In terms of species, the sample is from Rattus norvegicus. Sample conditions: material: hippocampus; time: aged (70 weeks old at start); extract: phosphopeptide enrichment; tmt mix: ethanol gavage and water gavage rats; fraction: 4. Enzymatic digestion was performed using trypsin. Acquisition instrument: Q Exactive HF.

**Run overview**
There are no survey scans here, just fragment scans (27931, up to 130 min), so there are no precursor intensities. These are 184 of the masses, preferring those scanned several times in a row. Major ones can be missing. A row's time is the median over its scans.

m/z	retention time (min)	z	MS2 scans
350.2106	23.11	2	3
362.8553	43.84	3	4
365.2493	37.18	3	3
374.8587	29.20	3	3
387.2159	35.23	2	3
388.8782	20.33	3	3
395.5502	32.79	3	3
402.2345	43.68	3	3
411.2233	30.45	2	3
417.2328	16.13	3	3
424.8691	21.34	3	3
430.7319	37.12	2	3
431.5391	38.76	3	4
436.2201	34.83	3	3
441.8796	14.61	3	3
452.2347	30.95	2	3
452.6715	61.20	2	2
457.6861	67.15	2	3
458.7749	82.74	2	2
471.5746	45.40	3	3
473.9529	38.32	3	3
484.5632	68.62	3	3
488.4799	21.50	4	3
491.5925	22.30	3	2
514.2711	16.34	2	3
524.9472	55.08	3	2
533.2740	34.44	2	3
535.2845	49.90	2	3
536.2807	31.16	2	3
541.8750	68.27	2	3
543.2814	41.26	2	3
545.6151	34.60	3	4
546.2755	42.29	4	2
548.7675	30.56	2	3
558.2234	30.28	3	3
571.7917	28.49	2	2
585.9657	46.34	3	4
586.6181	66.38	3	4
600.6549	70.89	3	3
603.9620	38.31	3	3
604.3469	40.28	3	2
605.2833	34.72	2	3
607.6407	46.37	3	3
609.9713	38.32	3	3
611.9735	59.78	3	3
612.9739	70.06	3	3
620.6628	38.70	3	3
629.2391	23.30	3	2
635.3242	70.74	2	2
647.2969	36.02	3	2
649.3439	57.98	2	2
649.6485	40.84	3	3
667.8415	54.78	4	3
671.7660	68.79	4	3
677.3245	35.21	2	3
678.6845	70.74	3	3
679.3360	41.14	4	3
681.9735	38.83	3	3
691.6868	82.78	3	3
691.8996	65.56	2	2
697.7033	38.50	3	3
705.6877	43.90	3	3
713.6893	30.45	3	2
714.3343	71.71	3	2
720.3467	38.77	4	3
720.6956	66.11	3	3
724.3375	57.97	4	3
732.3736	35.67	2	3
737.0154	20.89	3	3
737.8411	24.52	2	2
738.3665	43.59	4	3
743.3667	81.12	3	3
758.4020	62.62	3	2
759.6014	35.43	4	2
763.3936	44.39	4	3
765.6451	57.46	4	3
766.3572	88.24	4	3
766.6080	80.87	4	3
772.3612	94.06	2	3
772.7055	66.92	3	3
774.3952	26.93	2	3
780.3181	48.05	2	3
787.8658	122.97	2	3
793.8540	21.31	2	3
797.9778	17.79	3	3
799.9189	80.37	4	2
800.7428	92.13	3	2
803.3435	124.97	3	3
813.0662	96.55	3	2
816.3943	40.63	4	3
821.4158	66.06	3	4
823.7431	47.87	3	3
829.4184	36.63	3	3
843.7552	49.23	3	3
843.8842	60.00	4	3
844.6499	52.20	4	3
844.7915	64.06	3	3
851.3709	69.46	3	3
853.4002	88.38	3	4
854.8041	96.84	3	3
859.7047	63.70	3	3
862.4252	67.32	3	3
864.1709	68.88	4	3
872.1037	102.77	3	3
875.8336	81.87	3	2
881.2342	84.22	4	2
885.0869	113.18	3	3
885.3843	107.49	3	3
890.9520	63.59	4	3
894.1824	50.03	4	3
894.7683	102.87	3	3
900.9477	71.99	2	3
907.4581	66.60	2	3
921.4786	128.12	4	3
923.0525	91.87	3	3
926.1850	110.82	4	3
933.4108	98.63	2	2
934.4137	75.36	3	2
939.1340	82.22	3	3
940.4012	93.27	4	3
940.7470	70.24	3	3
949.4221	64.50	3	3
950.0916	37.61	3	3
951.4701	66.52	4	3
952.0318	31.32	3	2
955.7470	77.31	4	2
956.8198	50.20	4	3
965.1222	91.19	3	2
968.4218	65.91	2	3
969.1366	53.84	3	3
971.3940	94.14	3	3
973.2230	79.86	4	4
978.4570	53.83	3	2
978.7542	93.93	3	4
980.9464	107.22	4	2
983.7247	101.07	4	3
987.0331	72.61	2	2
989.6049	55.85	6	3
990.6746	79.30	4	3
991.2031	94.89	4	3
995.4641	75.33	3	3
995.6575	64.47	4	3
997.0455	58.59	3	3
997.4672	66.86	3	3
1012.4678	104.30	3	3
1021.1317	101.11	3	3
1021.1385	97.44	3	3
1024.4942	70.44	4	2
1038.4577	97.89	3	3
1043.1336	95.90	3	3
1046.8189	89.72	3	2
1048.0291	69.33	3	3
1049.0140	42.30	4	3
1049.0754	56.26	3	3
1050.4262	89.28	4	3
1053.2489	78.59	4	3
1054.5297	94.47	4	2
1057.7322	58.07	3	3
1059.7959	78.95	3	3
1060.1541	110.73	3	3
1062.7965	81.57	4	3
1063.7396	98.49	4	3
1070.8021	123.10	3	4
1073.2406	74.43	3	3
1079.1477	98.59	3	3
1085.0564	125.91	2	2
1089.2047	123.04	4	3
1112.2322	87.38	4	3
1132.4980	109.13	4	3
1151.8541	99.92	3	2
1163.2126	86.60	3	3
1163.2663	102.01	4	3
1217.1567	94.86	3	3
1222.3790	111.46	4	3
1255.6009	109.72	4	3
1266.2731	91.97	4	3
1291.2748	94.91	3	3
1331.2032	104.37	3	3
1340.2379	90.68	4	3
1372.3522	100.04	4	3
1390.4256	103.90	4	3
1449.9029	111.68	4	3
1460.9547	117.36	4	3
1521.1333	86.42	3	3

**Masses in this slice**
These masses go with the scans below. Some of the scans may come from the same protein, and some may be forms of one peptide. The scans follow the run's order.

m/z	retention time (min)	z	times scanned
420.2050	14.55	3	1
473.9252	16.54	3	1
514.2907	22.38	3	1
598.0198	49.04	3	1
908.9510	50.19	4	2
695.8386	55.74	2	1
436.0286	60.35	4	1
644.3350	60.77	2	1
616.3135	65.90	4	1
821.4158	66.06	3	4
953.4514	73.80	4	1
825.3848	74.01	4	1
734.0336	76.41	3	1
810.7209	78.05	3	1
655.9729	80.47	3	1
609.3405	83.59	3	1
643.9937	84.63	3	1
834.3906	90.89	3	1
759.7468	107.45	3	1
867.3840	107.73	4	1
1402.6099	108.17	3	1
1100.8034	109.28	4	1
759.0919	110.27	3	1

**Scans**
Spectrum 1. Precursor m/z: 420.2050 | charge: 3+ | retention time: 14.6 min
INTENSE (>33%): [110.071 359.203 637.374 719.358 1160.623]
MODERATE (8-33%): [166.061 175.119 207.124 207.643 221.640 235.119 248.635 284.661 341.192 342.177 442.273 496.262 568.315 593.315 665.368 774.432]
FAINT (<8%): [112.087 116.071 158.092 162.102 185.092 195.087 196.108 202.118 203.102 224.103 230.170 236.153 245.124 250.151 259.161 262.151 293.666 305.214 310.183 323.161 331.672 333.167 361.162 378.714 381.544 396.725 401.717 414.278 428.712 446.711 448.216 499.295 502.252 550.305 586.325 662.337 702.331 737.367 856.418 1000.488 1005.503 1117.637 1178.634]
Candidate: (tmtpro)-HGS(ph)PHPSR 99%
Protein: Phospholipid phosphatase-related protein type 2 (Plppr2, Q6W5G4)
Peak labels: 175.119 y1+ | 262.151 y2+ | 359.203 y3+ | 496.262 y4+ | 248.635 y4++ | 593.315 y5+ | 442.273 b1+ | 221.640 b1++ | 499.295 b2+ | 250.151 b2++ | 158.092 y1-NH3+ | 245.124 y2-NH3+ | 341.192 y3-H2O+ | 342.177 y3-NH3+ | 662.337 y6-H3PO4+ | 331.672 y6-H3PO4++ | 719.358 y7-H3PO4+ | 568.315 b3-H3PO4+ | 284.661 b3-H3PO4++ | 665.368 b4-H3PO4+ | 401.717 b5-H3PO4++ | 414.278 a1+ | 185.092 int(PS) | 207.124 int(PH-CO) | 235.119 int(PH) | 110.071 Imm-H | 112.087 Imm-R-NH3 | 305.214 cleaved tag

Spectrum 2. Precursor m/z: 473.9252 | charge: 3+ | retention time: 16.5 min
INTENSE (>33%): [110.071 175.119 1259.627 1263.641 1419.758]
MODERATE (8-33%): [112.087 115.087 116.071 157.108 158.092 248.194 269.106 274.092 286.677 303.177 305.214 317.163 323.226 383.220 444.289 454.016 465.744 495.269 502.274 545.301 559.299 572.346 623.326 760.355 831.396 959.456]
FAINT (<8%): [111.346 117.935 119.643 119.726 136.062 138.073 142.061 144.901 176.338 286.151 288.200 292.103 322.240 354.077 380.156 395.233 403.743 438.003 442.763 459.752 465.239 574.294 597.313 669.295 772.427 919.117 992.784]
Candidate: (tmtpro)-RQAEEAQQR 99%
Protein: Laminin subunit beta-2 (Lamb2, P15800)
Peak labels: 175.119 y1+ | 303.177 y2+ | 502.274 y4+ | 760.355 y6+ | 831.396 y7+ | 959.456 y8+ | 395.233 b4++ | 459.752 b5++ | 495.269 b6++ | 559.299 b7++ | 623.326 b8++ | 157.108 y1-H2O+ | 158.092 y1-NH3+ | 286.151 y2-NH3+ | 572.346 b2-NH3+ | 286.677 b2-NH3++ | 772.427 b4-NH3+ | 1419.758 parent+ | 112.087 Imm-R-NH3 | 305.214 cleaved tag

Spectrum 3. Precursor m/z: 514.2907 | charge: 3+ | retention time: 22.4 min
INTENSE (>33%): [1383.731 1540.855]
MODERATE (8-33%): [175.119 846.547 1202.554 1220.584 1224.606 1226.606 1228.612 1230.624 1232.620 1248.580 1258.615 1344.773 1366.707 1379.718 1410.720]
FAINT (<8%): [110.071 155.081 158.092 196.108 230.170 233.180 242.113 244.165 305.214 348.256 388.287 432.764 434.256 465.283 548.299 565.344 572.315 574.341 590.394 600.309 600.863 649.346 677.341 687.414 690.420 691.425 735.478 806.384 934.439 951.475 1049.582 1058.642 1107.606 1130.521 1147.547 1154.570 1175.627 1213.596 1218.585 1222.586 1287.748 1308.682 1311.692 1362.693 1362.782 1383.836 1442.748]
Candidate: (tmtpro)-ENEEQK(tmtpro)R 90%
Protein: Glutamate dehydrogenase 1, mitochondrial (Glud1, P10860)
Peak labels: 175.119 y1+ | 735.478 y3+ | 432.764 y4++ | 1107.606 y6+ | 434.256 b1+ | 548.299 b2+ | 677.341 b3+ | 806.384 b4+ | 934.439 b5+ | 158.092 y1-NH3+ | 590.394 y2-NH3+ | 649.346 a3+ | 1540.855 parent+ | 305.214 cleaved tag

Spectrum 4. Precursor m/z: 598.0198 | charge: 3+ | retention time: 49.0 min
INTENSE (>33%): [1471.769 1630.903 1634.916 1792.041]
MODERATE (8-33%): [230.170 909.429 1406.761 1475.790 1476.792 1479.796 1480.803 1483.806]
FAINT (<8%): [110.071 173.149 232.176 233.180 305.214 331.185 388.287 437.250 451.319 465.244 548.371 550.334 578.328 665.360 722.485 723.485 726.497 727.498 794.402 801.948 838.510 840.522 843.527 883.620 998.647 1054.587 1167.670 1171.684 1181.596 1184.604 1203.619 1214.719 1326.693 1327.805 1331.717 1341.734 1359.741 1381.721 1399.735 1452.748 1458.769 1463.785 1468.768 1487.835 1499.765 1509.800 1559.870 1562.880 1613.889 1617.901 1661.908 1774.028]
Candidate: no peptide assigned

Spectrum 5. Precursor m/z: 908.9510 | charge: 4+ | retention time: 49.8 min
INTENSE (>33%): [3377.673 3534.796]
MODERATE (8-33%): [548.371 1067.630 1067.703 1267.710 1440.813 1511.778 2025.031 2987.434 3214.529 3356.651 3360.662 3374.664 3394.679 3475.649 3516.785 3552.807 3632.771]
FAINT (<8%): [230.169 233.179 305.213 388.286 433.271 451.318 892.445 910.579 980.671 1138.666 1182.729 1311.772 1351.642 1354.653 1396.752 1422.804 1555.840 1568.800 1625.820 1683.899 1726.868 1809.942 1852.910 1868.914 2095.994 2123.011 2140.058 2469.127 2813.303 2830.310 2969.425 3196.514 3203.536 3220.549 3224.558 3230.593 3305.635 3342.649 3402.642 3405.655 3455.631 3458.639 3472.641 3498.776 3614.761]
Candidate: (tmtpro)-EWC(cam)RLDISFNGGQIVVT(ph)AS(ph)IGWDLK(tmtpro) 25%
Protein: SEL1L family member 3 (Sel1l3, D3ZIJ4), if the peptide is right
Peak labels: 451.318 y1+ | 1511.778 b9+ | 1625.820 b10+ | 3632.771 parent+ | 305.213 cleaved tag

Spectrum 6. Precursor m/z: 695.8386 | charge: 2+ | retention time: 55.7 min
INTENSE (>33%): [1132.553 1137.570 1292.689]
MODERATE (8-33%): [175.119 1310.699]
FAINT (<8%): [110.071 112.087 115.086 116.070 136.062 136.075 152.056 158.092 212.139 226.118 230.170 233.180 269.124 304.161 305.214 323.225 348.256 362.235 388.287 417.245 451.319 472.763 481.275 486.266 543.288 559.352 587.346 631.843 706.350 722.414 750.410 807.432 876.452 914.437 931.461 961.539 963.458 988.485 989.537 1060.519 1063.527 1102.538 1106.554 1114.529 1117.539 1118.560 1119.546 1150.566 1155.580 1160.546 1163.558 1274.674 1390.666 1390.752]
Candidate: (tmtpro)-GPQYGS(ph)LER 90%
Protein: Protein kinase C and casein kinase substrate in neurons protein 1 (Pacsin1, Q9Z0W5)
Peak labels: 175.119 y1+ | 304.161 y2+ | 417.245 y3+ | 362.235 b1+ | 587.346 b3+ | 750.410 b4+ | 807.432 b5+ | 158.092 y1-NH3+ | 486.266 y4-H3PO4+ | 543.288 y5-H3PO4+ | 706.350 y6-H3PO4+ | 931.461 y8-H3PO4+ | 876.452 b6-H3PO4+ | 989.537 b7-H3PO4+ | 559.352 a3+ | 722.414 a4+ | 1390.666 parent+ | 112.087 Imm-R-NH3 | 136.075 Imm-Y | 305.214 cleaved tag

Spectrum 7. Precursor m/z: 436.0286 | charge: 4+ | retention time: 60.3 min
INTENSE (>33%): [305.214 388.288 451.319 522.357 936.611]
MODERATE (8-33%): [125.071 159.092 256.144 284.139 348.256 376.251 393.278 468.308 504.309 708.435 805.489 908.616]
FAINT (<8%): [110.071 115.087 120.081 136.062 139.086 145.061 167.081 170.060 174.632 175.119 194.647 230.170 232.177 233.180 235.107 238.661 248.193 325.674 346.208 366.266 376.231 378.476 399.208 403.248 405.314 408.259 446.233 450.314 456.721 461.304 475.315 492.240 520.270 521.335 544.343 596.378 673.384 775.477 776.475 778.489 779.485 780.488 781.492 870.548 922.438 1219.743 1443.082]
Candidate: (tmtpro)-AQK(tmtpro)PWAK(tmtpro) 99%
Protein: Protein kinase C and casein kinase substrate in neurons protein 1 (Pacsin1, Q9Z0W5) (or a close relative)
Peak labels: 451.319 y1+ | 522.357 y2+ | 708.435 y3+ | 805.489 y4+ | 403.248 y4++ | 376.251 b1+ | 504.309 b2+ | 936.611 b3+ | 1219.743 b5+ | 346.208 y3-NH3++ | 348.256 a1+ | 908.616 a3+ | 256.144 int(PW-CO) | 284.139 int(PW) | 159.092 Imm-W | 305.214 cleaved tag

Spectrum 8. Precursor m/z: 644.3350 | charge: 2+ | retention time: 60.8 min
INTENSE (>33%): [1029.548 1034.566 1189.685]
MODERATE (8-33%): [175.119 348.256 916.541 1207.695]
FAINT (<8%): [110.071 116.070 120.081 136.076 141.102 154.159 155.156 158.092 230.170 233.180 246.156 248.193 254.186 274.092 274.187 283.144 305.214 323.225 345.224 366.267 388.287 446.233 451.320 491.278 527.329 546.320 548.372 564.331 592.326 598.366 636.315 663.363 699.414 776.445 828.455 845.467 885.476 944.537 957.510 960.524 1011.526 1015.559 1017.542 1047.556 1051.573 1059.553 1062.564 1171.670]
Candidate: (tmtpro)-GETALS(ph)VAR 90%
Protein: Oxaloacetate tautomerase Fahd2a, mitochondrial (Fahd2a, B2RYW9)
Peak labels: 175.119 y1+ | 246.156 y2+ | 345.224 y3+ | 491.278 b2+ | 592.326 b3+ | 663.363 b4+ | 776.445 b5+ | 158.092 y1-NH3+ | 527.329 y5-H3PO4+ | 598.366 y6-H3PO4+ | 699.414 y7-H3PO4+ | 828.455 y8-H3PO4+ | 845.467 b6-H3PO4+ | 944.537 b7-H3PO4+ | 564.331 a3+ | 305.214 cleaved tag

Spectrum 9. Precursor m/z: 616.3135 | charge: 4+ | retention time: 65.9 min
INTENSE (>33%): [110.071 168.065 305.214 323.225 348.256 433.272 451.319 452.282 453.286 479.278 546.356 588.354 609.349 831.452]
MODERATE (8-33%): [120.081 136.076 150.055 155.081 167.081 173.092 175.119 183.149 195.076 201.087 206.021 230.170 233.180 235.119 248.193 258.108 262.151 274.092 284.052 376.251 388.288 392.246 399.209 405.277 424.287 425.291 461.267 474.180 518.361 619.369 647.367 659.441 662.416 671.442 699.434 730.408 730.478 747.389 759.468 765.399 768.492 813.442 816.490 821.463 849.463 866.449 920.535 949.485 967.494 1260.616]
Candidate: (tmtpro)-QLLAEQVSSHTTSS(ph)PLHSR 85%; or (tmtpro)-QLLAEQVSSHTTS(ph)SPLHSR 10%
These differ only in where the modification sits.
Protein: Syntaxin 16 (Stx16, D3Z9R7)
Peak labels (first sequence): 175.119 y1+ | 262.151 y2+ | 399.209 y3+ | 609.349 y5+ | 433.272 b1+ | 546.356 b2+ | 659.441 b3+ | 730.478 b4+ | 765.399 y7-H3PO4+ | 866.449 y8-H3PO4+ | 967.494 y9-H3PO4+ | 405.277 a1+ | 518.361 a2+ | 110.071 Imm-H | 305.214 cleaved tag

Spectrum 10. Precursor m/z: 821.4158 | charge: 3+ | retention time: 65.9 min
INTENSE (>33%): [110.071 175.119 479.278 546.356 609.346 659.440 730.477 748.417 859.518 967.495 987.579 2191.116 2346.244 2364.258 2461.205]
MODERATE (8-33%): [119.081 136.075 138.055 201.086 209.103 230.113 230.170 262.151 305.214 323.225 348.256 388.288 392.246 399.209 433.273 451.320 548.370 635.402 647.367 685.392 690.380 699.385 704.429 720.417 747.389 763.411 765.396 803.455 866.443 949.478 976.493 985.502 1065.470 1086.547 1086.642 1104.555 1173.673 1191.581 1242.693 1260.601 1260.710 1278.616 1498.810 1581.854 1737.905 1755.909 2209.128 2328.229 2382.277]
Same neutral mass as scan 9, in a different charge state and at about the same time. Recurring here: that scan's b1+, b2+, b3+, b4+, y1+, y2+, y3+ and y5+.
Candidate: (tmtpro)-QLLAEQVSSHTTSS(ph)PLHSR 95%
Protein: Syntaxin 16 (Stx16, D3Z9R7)
Peak labels: 175.119 y1+ | 262.151 y2+ | 399.209 y3+ | 609.346 y5+ | 1065.470 y9+ | 433.273 b1+ | 546.356 b2+ | 659.440 b3+ | 730.477 b4+ | 859.518 b5+ | 987.579 b6+ | 1086.642 b7+ | 1173.673 b8+ | 1260.710 b9+ | 699.385 b10++ | 1498.810 b11+ | 765.396 y7-H3PO4+ | 866.443 y8-H3PO4+ | 967.495 y9-H3PO4+ | 1104.555 y10-H3PO4+ | 1191.581 y11-H3PO4+ | 1278.616 y12-H3PO4+ | 1242.693 b9-H2O+ | 690.380 b10-H2O++ | 1581.854 b12-H2O+ | 1755.909 b14-H3PO4+ | 201.086 int(AE) | 110.071 Imm-H | 305.214 cleaved tag

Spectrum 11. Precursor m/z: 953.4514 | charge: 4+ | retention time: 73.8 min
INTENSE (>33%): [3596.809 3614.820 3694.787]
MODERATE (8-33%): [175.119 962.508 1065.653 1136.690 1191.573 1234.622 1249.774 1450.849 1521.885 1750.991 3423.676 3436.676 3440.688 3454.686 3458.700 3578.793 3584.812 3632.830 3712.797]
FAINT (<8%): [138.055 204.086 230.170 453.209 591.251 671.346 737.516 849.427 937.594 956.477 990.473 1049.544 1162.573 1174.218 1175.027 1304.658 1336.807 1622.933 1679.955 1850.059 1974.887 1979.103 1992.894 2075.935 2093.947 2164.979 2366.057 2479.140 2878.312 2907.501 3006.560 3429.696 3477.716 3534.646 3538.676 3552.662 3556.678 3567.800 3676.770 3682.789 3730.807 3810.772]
Candidate: (tmtpro)-K(tmtpro)AEGAALSNATGAVESTSQAGDRGS(ph)VSS(ph)YDR 10%; or (tmtpro)-K(tmtpro)AEGAALSNATGAVESTSQAGDRGS(ph)VS(ph)SYDR 10%; or (tmtpro)-K(tmtpro)AEGAALSNATGAVES(ph)TSQAGDRGSVSS(ph)YDR 10%; or (tmtpro)-K(tmtpro)AEGAALSNATGAVESTSQAGDRGSVS(ph)S(ph)YDR 10%
These differ only in where the modification sits.
Protein: Protein kinase C and casein kinase substrate in neurons protein 1 (Pacsin1, Q9Z0W5), if the peptide is right
Peak labels (first sequence): 175.119 y1+ | 453.209 y3+ | 737.516 b1+ | 937.594 b3+ | 1065.653 b5+ | 1136.690 b6+ | 1249.774 b7+ | 1336.807 b8+ | 1450.849 b9+ | 1521.885 b10+ | 1622.933 b11+ | 1679.955 b12+ | 1750.991 b13+ | 1850.059 b14+ | 1979.103 b15+ | 1304.658 b22-NH3++ | 2907.501 b25-H3PO4+ | 3006.560 b26-H3PO4+ | 3423.676 b29-H3PO4+ | 3538.676 b30-H3PO4+ | 3810.772 parent+

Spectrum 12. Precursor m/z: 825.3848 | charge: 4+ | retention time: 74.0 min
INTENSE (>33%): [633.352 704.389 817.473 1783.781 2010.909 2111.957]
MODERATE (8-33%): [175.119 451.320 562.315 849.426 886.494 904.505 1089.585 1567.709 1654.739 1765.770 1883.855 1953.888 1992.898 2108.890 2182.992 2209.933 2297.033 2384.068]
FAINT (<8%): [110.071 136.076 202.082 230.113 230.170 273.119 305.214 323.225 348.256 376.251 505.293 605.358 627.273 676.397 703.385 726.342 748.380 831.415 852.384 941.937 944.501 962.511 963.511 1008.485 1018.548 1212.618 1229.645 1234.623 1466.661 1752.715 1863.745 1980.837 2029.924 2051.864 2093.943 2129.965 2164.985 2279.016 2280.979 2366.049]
Candidate: (tmtpro)-AEGAALSNATGAVESTSQAGDRGS(ph)VSSYDR 90%; or (tmtpro)-AEGAALSNATGAVESTS(ph)QAGDRGSVSSYDR 5%
These differ only in where the modification sits.
Protein: Protein kinase C and casein kinase substrate in neurons protein 1 (Pacsin1, Q9Z0W5)
Peak labels (first sequence): 175.119 y1+ | 627.273 y5+ | 726.342 y6+ | 1752.715 y16+ | 1980.837 y18+ | 2051.864 y19+ | 2108.890 y20+ | 2209.933 y21+ | 2280.979 y22+ | 376.251 b1+ | 505.293 b2+ | 562.315 b3+ | 633.352 b4+ | 704.389 b5+ | 817.473 b6+ | 904.505 b7+ | 1018.548 b8+ | 1089.585 b9+ | 273.119 y2-NH3+ | 852.384 y8-H3PO4+ | 1008.485 y9-H3PO4+ | 1466.661 y14-H3PO4+ | 1567.709 y15-H3PO4+ | 1654.739 y16-H3PO4+ | 1783.781 y17-H3PO4+ | 1863.745 y17-H2O+ | 941.937 y18-H3PO4++ | 1953.888 y19-H3PO4+ | 2010.909 y20-H3PO4+ | 2111.957 y21-H3PO4+ | 2182.992 y22-H3PO4+ | 2297.033 y23-H3PO4+ | 2384.068 y24-H3PO4+ | 886.494 b7-H2O+ | 1229.645 b11-H2O+ | 348.256 a1+ | 605.358 a4+ | 676.397 a5+ | 202.082 int(SN) | 230.113 int(ATG) | 136.076 Imm-Y | 305.214 cleaved tag

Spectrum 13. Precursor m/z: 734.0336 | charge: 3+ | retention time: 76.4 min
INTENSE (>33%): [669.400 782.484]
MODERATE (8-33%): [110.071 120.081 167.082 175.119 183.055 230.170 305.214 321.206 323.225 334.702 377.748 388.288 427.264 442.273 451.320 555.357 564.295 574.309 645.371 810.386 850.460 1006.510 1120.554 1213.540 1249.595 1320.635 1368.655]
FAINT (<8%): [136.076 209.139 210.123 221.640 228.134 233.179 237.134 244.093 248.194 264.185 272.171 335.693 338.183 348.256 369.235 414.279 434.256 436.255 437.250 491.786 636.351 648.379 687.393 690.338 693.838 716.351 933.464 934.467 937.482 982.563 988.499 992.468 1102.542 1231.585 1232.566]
Candidate: (tmtpro)-HLNLAENS(ph)SYIHVYR 90%; or (tmtpro)-HLNLAENSS(ph)YIHVYR 10%
These differ only in where the modification sits.
Protein: Protein kinase C and casein kinase substrate in neurons protein 1 (Pacsin1, Q9Z0W5)
Peak labels (first sequence): 175.119 y1+ | 338.183 y2+ | 437.250 y3+ | 574.309 y4+ | 687.393 y5+ | 850.460 y6+ | 937.482 y7+ | 442.273 b1+ | 221.640 b1++ | 555.357 b2+ | 669.400 b3+ | 782.484 b4+ | 427.264 b5++ | 982.563 b6+ | 491.786 b6++ | 1006.510 y8-H3PO4+ | 1120.554 y9-H3PO4+ | 1249.595 y10-H3PO4+ | 1320.635 y11-H3PO4+ | 414.279 a1+ | 209.139 int(HV-CO) | 228.134 int(LN) | 237.134 int(HV) | 244.093 int(EN) | 110.071 Imm-H | 136.076 Imm-Y | 305.214 cleaved tag

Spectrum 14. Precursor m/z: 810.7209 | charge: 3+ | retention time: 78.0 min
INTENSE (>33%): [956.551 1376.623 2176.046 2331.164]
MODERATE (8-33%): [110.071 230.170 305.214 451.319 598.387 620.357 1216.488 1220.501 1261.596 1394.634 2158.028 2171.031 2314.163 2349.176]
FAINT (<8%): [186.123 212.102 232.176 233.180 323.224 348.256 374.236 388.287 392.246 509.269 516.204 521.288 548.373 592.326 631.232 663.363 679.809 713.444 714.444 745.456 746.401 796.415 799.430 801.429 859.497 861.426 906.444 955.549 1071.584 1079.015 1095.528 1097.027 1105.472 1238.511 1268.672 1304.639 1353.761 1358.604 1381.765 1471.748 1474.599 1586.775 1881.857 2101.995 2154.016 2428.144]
Candidate: (tmtpro)-SEAAT(ph)DREDDPNFFK(tmtpro) 99%
Protein: Glutamate dehydrogenase 1, mitochondrial (Glud1, P10860)
Peak labels: 451.319 y1+ | 598.387 y2+ | 745.456 y3+ | 859.497 y4+ | 956.551 y5+ | 1071.584 y6+ | 1471.748 y9+ | 1586.775 y10+ | 392.246 b1+ | 521.288 b2+ | 592.326 b3+ | 663.363 b4+ | 1474.599 b10+ | 906.444 y13-H3PO4++ | 746.401 b5-H3PO4+ | 861.426 b6-H3PO4+ | 509.269 b7-H3PO4++ | 1261.596 b9-H3PO4+ | 1376.623 b10-H3PO4+ | 1881.857 b14-H3PO4+ | 516.204 int(DRED) | 305.214 cleaved tag

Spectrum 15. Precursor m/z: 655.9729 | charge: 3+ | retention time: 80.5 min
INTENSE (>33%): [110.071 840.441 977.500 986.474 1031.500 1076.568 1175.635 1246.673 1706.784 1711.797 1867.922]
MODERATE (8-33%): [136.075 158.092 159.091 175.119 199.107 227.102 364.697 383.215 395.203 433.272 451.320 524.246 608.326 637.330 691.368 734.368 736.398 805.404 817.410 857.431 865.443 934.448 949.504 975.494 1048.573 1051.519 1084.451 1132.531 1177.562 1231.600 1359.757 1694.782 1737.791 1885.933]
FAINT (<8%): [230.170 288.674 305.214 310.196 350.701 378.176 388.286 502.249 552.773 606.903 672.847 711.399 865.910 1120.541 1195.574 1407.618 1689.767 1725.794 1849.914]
Candidate: (tmtpro)-RDDGS(ph)WEVIEGYR 99%
Protein: Glutamate dehydrogenase 1, mitochondrial (Glud1, P10860)
Peak labels: 175.119 y1+ | 395.203 y3+ | 524.246 y4+ | 637.330 y5+ | 736.398 y6+ | 865.443 y7+ | 1051.519 y8+ | 288.674 b2++ | 691.368 b3+ | 158.092 y1-NH3+ | 378.176 y3-NH3+ | 1120.541 y9-H3PO4+ | 1177.562 y10-H3PO4+ | 1407.618 y12-H3PO4+ | 817.410 b5-H3PO4+ | 1084.451 b6-NH3+ | 502.249 b6-H3PO4++ | 1132.531 b7-H3PO4+ | 1231.600 b8-H3PO4+ | 672.847 b9-H3PO4++ | 136.075 Imm-Y | 159.091 Imm-W | 305.214 cleaved tag

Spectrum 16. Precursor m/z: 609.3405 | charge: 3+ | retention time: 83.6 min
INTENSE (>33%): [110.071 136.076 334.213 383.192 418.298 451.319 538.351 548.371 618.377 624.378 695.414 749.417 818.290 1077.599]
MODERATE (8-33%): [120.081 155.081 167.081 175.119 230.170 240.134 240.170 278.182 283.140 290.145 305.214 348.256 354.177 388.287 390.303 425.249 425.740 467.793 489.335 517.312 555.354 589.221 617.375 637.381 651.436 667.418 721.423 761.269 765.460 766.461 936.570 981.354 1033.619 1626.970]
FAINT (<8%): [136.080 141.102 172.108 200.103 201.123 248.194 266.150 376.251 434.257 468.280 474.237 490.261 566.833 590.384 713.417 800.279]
Candidate: (tmtpro)-LHS(ph)APGLDLSK(tmtpro) 99%
Protein: Ubiquitin carboxyl-terminal hydrolase 54 (Usp54, Q6IE24)
Peak labels: 451.319 y1+ | 538.351 y2+ | 651.436 y3+ | 766.461 y4+ | 936.570 y6+ | 1033.619 y7+ | 517.312 y7++ | 418.298 b1+ | 555.354 b2+ | 278.182 b2++ | 474.237 b6++ | 624.378 b3-H3PO4+ | 695.414 b4-H3PO4+ | 425.249 b6-H3PO4++ | 1077.599 b8-H3PO4+ | 390.303 a1+ | 383.192 int(PGLD) | 110.071 Imm-H | 305.214 cleaved tag

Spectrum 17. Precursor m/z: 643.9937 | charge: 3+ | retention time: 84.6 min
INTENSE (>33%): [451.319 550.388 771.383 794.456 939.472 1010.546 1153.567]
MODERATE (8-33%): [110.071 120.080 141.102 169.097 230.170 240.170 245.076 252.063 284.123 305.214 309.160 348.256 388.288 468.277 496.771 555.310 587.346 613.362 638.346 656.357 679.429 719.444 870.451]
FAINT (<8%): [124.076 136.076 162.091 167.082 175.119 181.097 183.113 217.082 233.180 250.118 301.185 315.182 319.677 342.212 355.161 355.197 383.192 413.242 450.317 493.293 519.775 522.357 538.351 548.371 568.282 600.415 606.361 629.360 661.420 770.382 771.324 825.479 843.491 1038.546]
Candidate: (tmtpro)-YSTDVS(ph)VDEVK(tmtpro) 99%
Protein: Glutamate dehydrogenase 1, mitochondrial (Glud1, P10860)
Peak labels: 451.319 y1+ | 550.388 y2+ | 679.429 y3+ | 794.456 y4+ | 468.277 b1+ | 555.310 b2+ | 656.357 b3+ | 771.383 b4+ | 870.451 b5+ | 661.420 y3-H2O+ | 638.346 b3-H2O+ | 939.472 b6-H3PO4+ | 1038.546 b7-H3PO4+ | 1153.567 b8-H3PO4+ | 217.082 int(TD) | 245.076 int(DE) | 136.076 Imm-Y | 305.214 cleaved tag

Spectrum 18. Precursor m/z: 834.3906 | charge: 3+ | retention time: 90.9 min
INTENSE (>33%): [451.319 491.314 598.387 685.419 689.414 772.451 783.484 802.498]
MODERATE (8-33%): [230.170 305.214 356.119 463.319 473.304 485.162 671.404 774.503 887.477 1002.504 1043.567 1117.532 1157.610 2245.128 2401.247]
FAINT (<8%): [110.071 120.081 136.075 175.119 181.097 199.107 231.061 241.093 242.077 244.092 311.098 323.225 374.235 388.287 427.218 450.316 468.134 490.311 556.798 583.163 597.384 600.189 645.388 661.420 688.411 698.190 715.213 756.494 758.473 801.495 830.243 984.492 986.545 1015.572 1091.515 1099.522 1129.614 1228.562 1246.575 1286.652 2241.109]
Candidate: (tmtpro)-SVPTIDS(ph)GNEDDDSSFK(tmtpro) 99%
Protein: Eukaryotic translation initiation factor 5B (Eif5b, B2GUV7)
Peak labels: 451.319 y1+ | 598.387 y2+ | 685.419 y3+ | 772.451 y4+ | 887.477 y5+ | 1002.504 y6+ | 1117.532 y7+ | 1246.575 y8+ | 491.314 b2+ | 689.414 b4+ | 802.498 b5+ | 984.492 y6-H2O+ | 1099.522 y7-H2O+ | 1228.562 y8-H2O+ | 473.304 b2-H2O+ | 671.404 b4-H2O+ | 986.545 b7-H3PO4+ | 1043.567 b8-H3PO4+ | 1157.610 b9-H3PO4+ | 1286.652 b10-H3PO4+ | 463.319 a2+ | 661.420 a4+ | 774.503 a5+ | 181.097 int(PT-H2O) | 199.107 int(PT) | 231.061 int(DD) | 244.092 int(NE) | 427.218 int(PTID) | 120.081 Imm-F | 305.214 cleaved tag

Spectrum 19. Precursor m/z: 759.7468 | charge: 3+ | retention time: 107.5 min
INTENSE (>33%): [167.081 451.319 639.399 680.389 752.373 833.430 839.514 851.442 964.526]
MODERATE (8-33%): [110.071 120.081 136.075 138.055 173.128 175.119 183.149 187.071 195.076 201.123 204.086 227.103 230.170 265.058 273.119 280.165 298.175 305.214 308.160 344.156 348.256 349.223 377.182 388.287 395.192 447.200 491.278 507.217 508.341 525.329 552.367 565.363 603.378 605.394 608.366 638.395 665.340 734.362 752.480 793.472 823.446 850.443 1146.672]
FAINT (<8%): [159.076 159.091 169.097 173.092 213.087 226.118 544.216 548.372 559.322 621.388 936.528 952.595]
Candidate: (tmtpro)-ADSSSVLPS(ph)PLSISTK(tmtpro) 99%
Protein: TBC1 domain family member 9B (Tbc1d9b, F1LRL4)
Peak labels: 451.319 y1+ | 552.367 y2+ | 639.399 y3+ | 752.480 y4+ | 839.514 y5+ | 952.595 y6+ | 525.329 y7++ | 491.278 b2+ | 665.340 b4+ | 752.373 b5+ | 851.442 b6+ | 964.526 b7+ | 621.388 y3-H2O+ | 608.366 y9-H3PO4++ | 734.362 b5-H2O+ | 833.430 b6-H2O+ | 348.256 a1+ | 823.446 a6+ | 936.528 a7+ | 173.128 int(LS-CO) | 201.123 int(LS) | 265.058 int(PS(ph)) | 280.165 int(PLS-H2O) | 298.175 int(PLS) | 305.214 cleaved tag

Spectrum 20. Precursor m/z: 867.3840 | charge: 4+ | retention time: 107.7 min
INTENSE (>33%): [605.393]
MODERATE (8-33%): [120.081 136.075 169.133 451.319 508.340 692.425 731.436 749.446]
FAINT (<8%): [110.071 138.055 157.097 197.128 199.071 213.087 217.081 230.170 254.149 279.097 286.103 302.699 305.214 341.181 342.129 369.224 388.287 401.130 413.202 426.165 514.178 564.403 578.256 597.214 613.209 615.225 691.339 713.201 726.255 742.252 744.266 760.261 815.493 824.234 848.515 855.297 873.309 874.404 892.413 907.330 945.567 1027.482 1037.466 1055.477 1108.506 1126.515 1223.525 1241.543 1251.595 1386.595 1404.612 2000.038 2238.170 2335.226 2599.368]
Candidate: (ac)-ASES(ph)DTEEFYDAPEDVHLGGSYPVGSPGK(tmtpro) 50%; or (ac)-AS(ph)ESDTEEFYDAPEDVHLGGSYPVGSPGK(tmtpro) 30%; or (ac)-ASESDT(ph)EEFYDAPEDVHLGGSYPVGSPGK(tmtpro) 10%
These differ only in where the modification sits.
Protein: WD repeat-containing protein 44 (Wdr44, A0A0G2K7S6)
Peak labels (first sequence): 451.319 y1+ | 508.340 y2+ | 605.393 y3+ | 692.425 y4+ | 749.446 y5+ | 848.515 y6+ | 945.567 y7+ | 2000.038 y17+ | 713.201 b6+ | 731.436 y5-H2O+ | 514.178 b5-H3PO4+ | 615.225 b6-H3PO4+ | 744.266 b7-H3PO4+ | 824.234 b7-H2O+ | 873.309 b8-H3PO4+ | 157.097 int(VG) | 169.133 int(PV-CO) | 197.128 int(PV) | 199.071 int(SE-H2O) | 217.081 int(SE) | 254.149 int(PVG) | 279.097 int(YD) | 341.181 int(PVGS) | 342.129 int(PED) | 426.165 int(FYD) | 578.256 int(PEDVH) | 691.339 int(PEDVHL) | 110.071 Imm-H | 120.081 Imm-F | 136.075 Imm-Y | 305.214 cleaved tag

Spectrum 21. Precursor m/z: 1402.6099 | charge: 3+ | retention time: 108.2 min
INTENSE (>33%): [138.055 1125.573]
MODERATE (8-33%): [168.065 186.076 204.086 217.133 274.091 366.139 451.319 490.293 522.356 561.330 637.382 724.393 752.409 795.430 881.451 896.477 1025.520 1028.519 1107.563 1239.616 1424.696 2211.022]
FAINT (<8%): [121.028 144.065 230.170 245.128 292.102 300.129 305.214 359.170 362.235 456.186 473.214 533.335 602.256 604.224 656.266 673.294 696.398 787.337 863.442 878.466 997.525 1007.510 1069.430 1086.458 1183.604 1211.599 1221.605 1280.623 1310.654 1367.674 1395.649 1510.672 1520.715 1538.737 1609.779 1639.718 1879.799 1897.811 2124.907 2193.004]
Candidate: (tmtpro)-GQAYATEWS(ph)DDESGNPFGGNEANGGANPFEDDAK(tmtpro) 98%
Protein: Protein kinase C and casein kinase substrate in neurons protein 1 (Pacsin1, Q9Z0W5)
Peak labels: 451.319 y1+ | 522.356 y2+ | 637.382 y3+ | 752.409 y4+ | 881.451 y5+ | 1028.519 y6+ | 1125.573 y7+ | 1239.616 y8+ | 1310.654 y9+ | 1367.674 y10+ | 1424.696 y11+ | 1538.737 y12+ | 1609.779 y13+ | 2211.022 y19+ | 362.235 b1+ | 490.293 b2+ | 561.330 b3+ | 724.393 b4+ | 795.430 b5+ | 896.477 b6+ | 1025.520 b7+ | 1211.599 b8+ | 863.442 y5-H2O+ | 1107.563 y7-H2O+ | 1221.605 y8-H2O+ | 1520.715 y12-H2O+ | 2193.004 y19-H2O+ | 878.466 b6-H2O+ | 1007.510 b7-H2O+ | 1280.623 b9-H3PO4+ | 1395.649 b10-H3PO4+ | 1510.672 b11-H3PO4+ | 1639.718 b12-H3PO4+ | 1897.811 b15-H3PO4+ | 533.335 a3+ | 696.398 a4+ | 997.525 a7+ | 1183.604 a8+ | 217.133 int(PF-CO) | 245.128 int(PF) | 300.129 int(ANGG) | 359.170 int(NPF) | 473.214 int(PFGGN) | 602.256 int(PFGGNE) | 604.224 int(PFEDD) | 305.214 cleaved tag

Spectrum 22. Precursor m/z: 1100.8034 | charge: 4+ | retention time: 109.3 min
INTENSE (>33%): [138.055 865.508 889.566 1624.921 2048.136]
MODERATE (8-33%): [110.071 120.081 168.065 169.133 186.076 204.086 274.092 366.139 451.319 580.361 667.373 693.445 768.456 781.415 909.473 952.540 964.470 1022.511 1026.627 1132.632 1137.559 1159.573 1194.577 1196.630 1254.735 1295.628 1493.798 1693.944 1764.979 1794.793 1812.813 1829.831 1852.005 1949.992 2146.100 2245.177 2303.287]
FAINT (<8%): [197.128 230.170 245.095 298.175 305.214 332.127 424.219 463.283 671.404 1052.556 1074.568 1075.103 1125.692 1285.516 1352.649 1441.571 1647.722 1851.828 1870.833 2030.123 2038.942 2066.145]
Candidate: (tmtpro)-GTGFNQNNGTGSENFGLGVVPVSAS(ph)PSSVEVHPVLEK(tmtpro) 95%
Protein: YTH domain-containing family protein (Ythdf3, A6IH99)
Peak labels: 451.319 y1+ | 580.361 y2+ | 693.445 y3+ | 889.566 y5+ | 1026.627 y6+ | 1125.692 y7+ | 1254.735 y8+ | 1624.921 y12+ | 1949.992 y15+ | 2146.100 y17+ | 2245.177 y18+ | 463.283 b2+ | 667.373 b4+ | 781.415 b5+ | 909.473 b6+ | 1137.559 b8+ | 1194.577 b9+ | 1295.628 b10+ | 1352.649 b11+ | 1829.831 b15+ | 1693.944 y13-H3PO4+ | 1764.979 y14-H3PO4+ | 1852.005 y15-H3PO4+ | 2048.136 y17-H3PO4+ | 2303.287 y20-H3PO4+ | 1812.813 b15-NH3+ | 2038.942 b18-H2O+ | 169.133 int(VP-CO) | 197.128 int(VP) | 110.071 Imm-H | 120.081 Imm-F | 305.214 cleaved tag

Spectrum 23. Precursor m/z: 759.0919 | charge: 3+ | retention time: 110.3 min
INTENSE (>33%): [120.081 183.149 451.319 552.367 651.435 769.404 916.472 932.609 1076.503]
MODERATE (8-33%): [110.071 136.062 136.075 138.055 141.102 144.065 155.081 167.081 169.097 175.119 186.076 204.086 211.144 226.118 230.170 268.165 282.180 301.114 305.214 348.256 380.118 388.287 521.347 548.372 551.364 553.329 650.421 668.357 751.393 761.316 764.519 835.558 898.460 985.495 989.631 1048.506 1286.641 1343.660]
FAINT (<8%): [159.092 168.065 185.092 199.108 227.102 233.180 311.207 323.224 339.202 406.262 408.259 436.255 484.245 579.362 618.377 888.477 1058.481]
Candidate: (tmtpro)-TFDTFC(cam)PLGPALVTK(tmtpro) 99%
Protein: Oxaloacetate tautomerase Fahd2a, mitochondrial (Fahd2a, B2RYW9)
Peak labels: 451.319 y1+ | 552.367 y2+ | 651.435 y3+ | 764.519 y4+ | 835.558 y5+ | 932.609 y6+ | 989.631 y7+ | 406.262 b1+ | 553.329 b2+ | 668.357 b3+ | 769.404 b4+ | 916.472 b5+ | 1076.503 b6+ | 1286.641 b8+ | 1343.660 b9+ | 751.393 b4-H2O+ | 898.460 b5-H2O+ | 888.477 a5+ | 1048.506 a6+ | 141.102 int(PA-CO) | 155.081 int(GP) | 169.097 int(PA) | 183.149 int(PL-CO) | 211.144 int(PL) | 226.118 int(GPA) | 268.165 int(PLG) | 282.180 int(PAL) | 339.202 int(LGPA) | 436.255 int(PLGPA) | 120.081 Imm-F | 305.214 cleaved tag

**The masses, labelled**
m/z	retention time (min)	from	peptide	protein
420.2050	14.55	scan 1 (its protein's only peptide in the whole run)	(tmtpro)-HGS(ph)PHPSR	Plppr2 (rests on one peptide)
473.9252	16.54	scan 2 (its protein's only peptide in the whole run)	(tmtpro)-RQAEEAQQR	Lamb2 (rests on one peptide)
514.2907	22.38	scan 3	(tmtpro)-ENEEQK(tmtpro)R	Glud1
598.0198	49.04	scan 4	unassigned	-
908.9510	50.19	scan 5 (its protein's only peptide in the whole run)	(tmtpro)-EWC(cam)RLDISFNGGQIVVT(ph)AS(ph)IGWDLK(tmtpro) (only a guess)	Sel1l3, if the peptide is right (rests on one peptide)
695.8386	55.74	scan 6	(tmtpro)-GPQYGS(ph)LER	Pacsin1
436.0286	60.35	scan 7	(tmtpro)-AQK(tmtpro)PWAK(tmtpro)	Pacsin1 (or a close relative)
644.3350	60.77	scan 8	(tmtpro)-GETALS(ph)VAR	Fahd2a
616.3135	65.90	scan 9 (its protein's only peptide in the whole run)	(tmtpro)-QLLAEQVSSHTTSS(ph)PLHSR (site uncertain)	Stx16 (rests on one peptide)
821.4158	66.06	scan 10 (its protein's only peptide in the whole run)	(tmtpro)-QLLAEQVSSHTTSS(ph)PLHSR	Stx16 (rests on one peptide)
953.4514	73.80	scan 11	(tmtpro)-K(tmtpro)AEGAALSNATGAVESTSQAGDRGS(ph)VSS(ph)YDR (only a guess)	Pacsin1, if the peptide is right
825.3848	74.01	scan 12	(tmtpro)-AEGAALSNATGAVESTSQAGDRGS(ph)VSSYDR (site uncertain)	Pacsin1
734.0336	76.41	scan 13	(tmtpro)-HLNLAENS(ph)SYIHVYR (site uncertain)	Pacsin1
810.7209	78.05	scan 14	(tmtpro)-SEAAT(ph)DREDDPNFFK(tmtpro)	Glud1
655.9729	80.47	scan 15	(tmtpro)-RDDGS(ph)WEVIEGYR	Glud1
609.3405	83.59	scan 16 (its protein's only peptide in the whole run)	(tmtpro)-LHS(ph)APGLDLSK(tmtpro)	Usp54 (rests on one peptide)
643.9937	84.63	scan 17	(tmtpro)-YSTDVS(ph)VDEVK(tmtpro)	Glud1
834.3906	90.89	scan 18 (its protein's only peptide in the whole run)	(tmtpro)-SVPTIDS(ph)GNEDDDSSFK(tmtpro)	Eif5b (rests on one peptide)
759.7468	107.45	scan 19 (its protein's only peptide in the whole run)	(tmtpro)-ADSSSVLPS(ph)PLSISTK(tmtpro)	Tbc1d9b (rests on one peptide)
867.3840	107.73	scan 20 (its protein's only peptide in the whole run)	(ac)-ASES(ph)DTEEFYDAPEDVHLGGSYPVGSPGK(tmtpro) (site uncertain)	Wdr44 (rests on one peptide)
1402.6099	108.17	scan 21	(tmtpro)-GQAYATEWS(ph)DDESGNPFGGNEANGGANPFEDDAK(tmtpro)	Pacsin1
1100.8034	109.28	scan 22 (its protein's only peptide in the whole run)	(tmtpro)-GTGFNQNNGTGSENFGLGVVPVSAS(ph)PSSVEVHPVLEK(tmtpro)	Ythdf3 (rests on one peptide)
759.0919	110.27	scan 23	(tmtpro)-TFDTFC(cam)PLGPALVTK(tmtpro)	Fahd2a

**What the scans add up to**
- Scans 3, 14, 15 and 17: 4 peptides of Glutamate dehydrogenase 1, mitochondrial (Glud1, P10860). These scans cover residues 54-68, 93-99, 124-136 and 152-162 of its 558 residues.
- Scans 6, 7, 12, 13 and 21: 5 peptides of Protein kinase C and casein kinase substrate in neurons protein 1 (Pacsin1, Q9Z0W5). These scans cover residues 71-79, 139-145, 252-266 and 320-383 of its 441 residues. 1 of the peptides could also come from a close relative. Scan 11 may belong here too.
- Scans 8 and 23: 2 peptides of Oxaloacetate tautomerase Fahd2a, mitochondrial (Fahd2a, B2RYW9). These scans cover residues 73-81 and 209-223 of its 313 residues.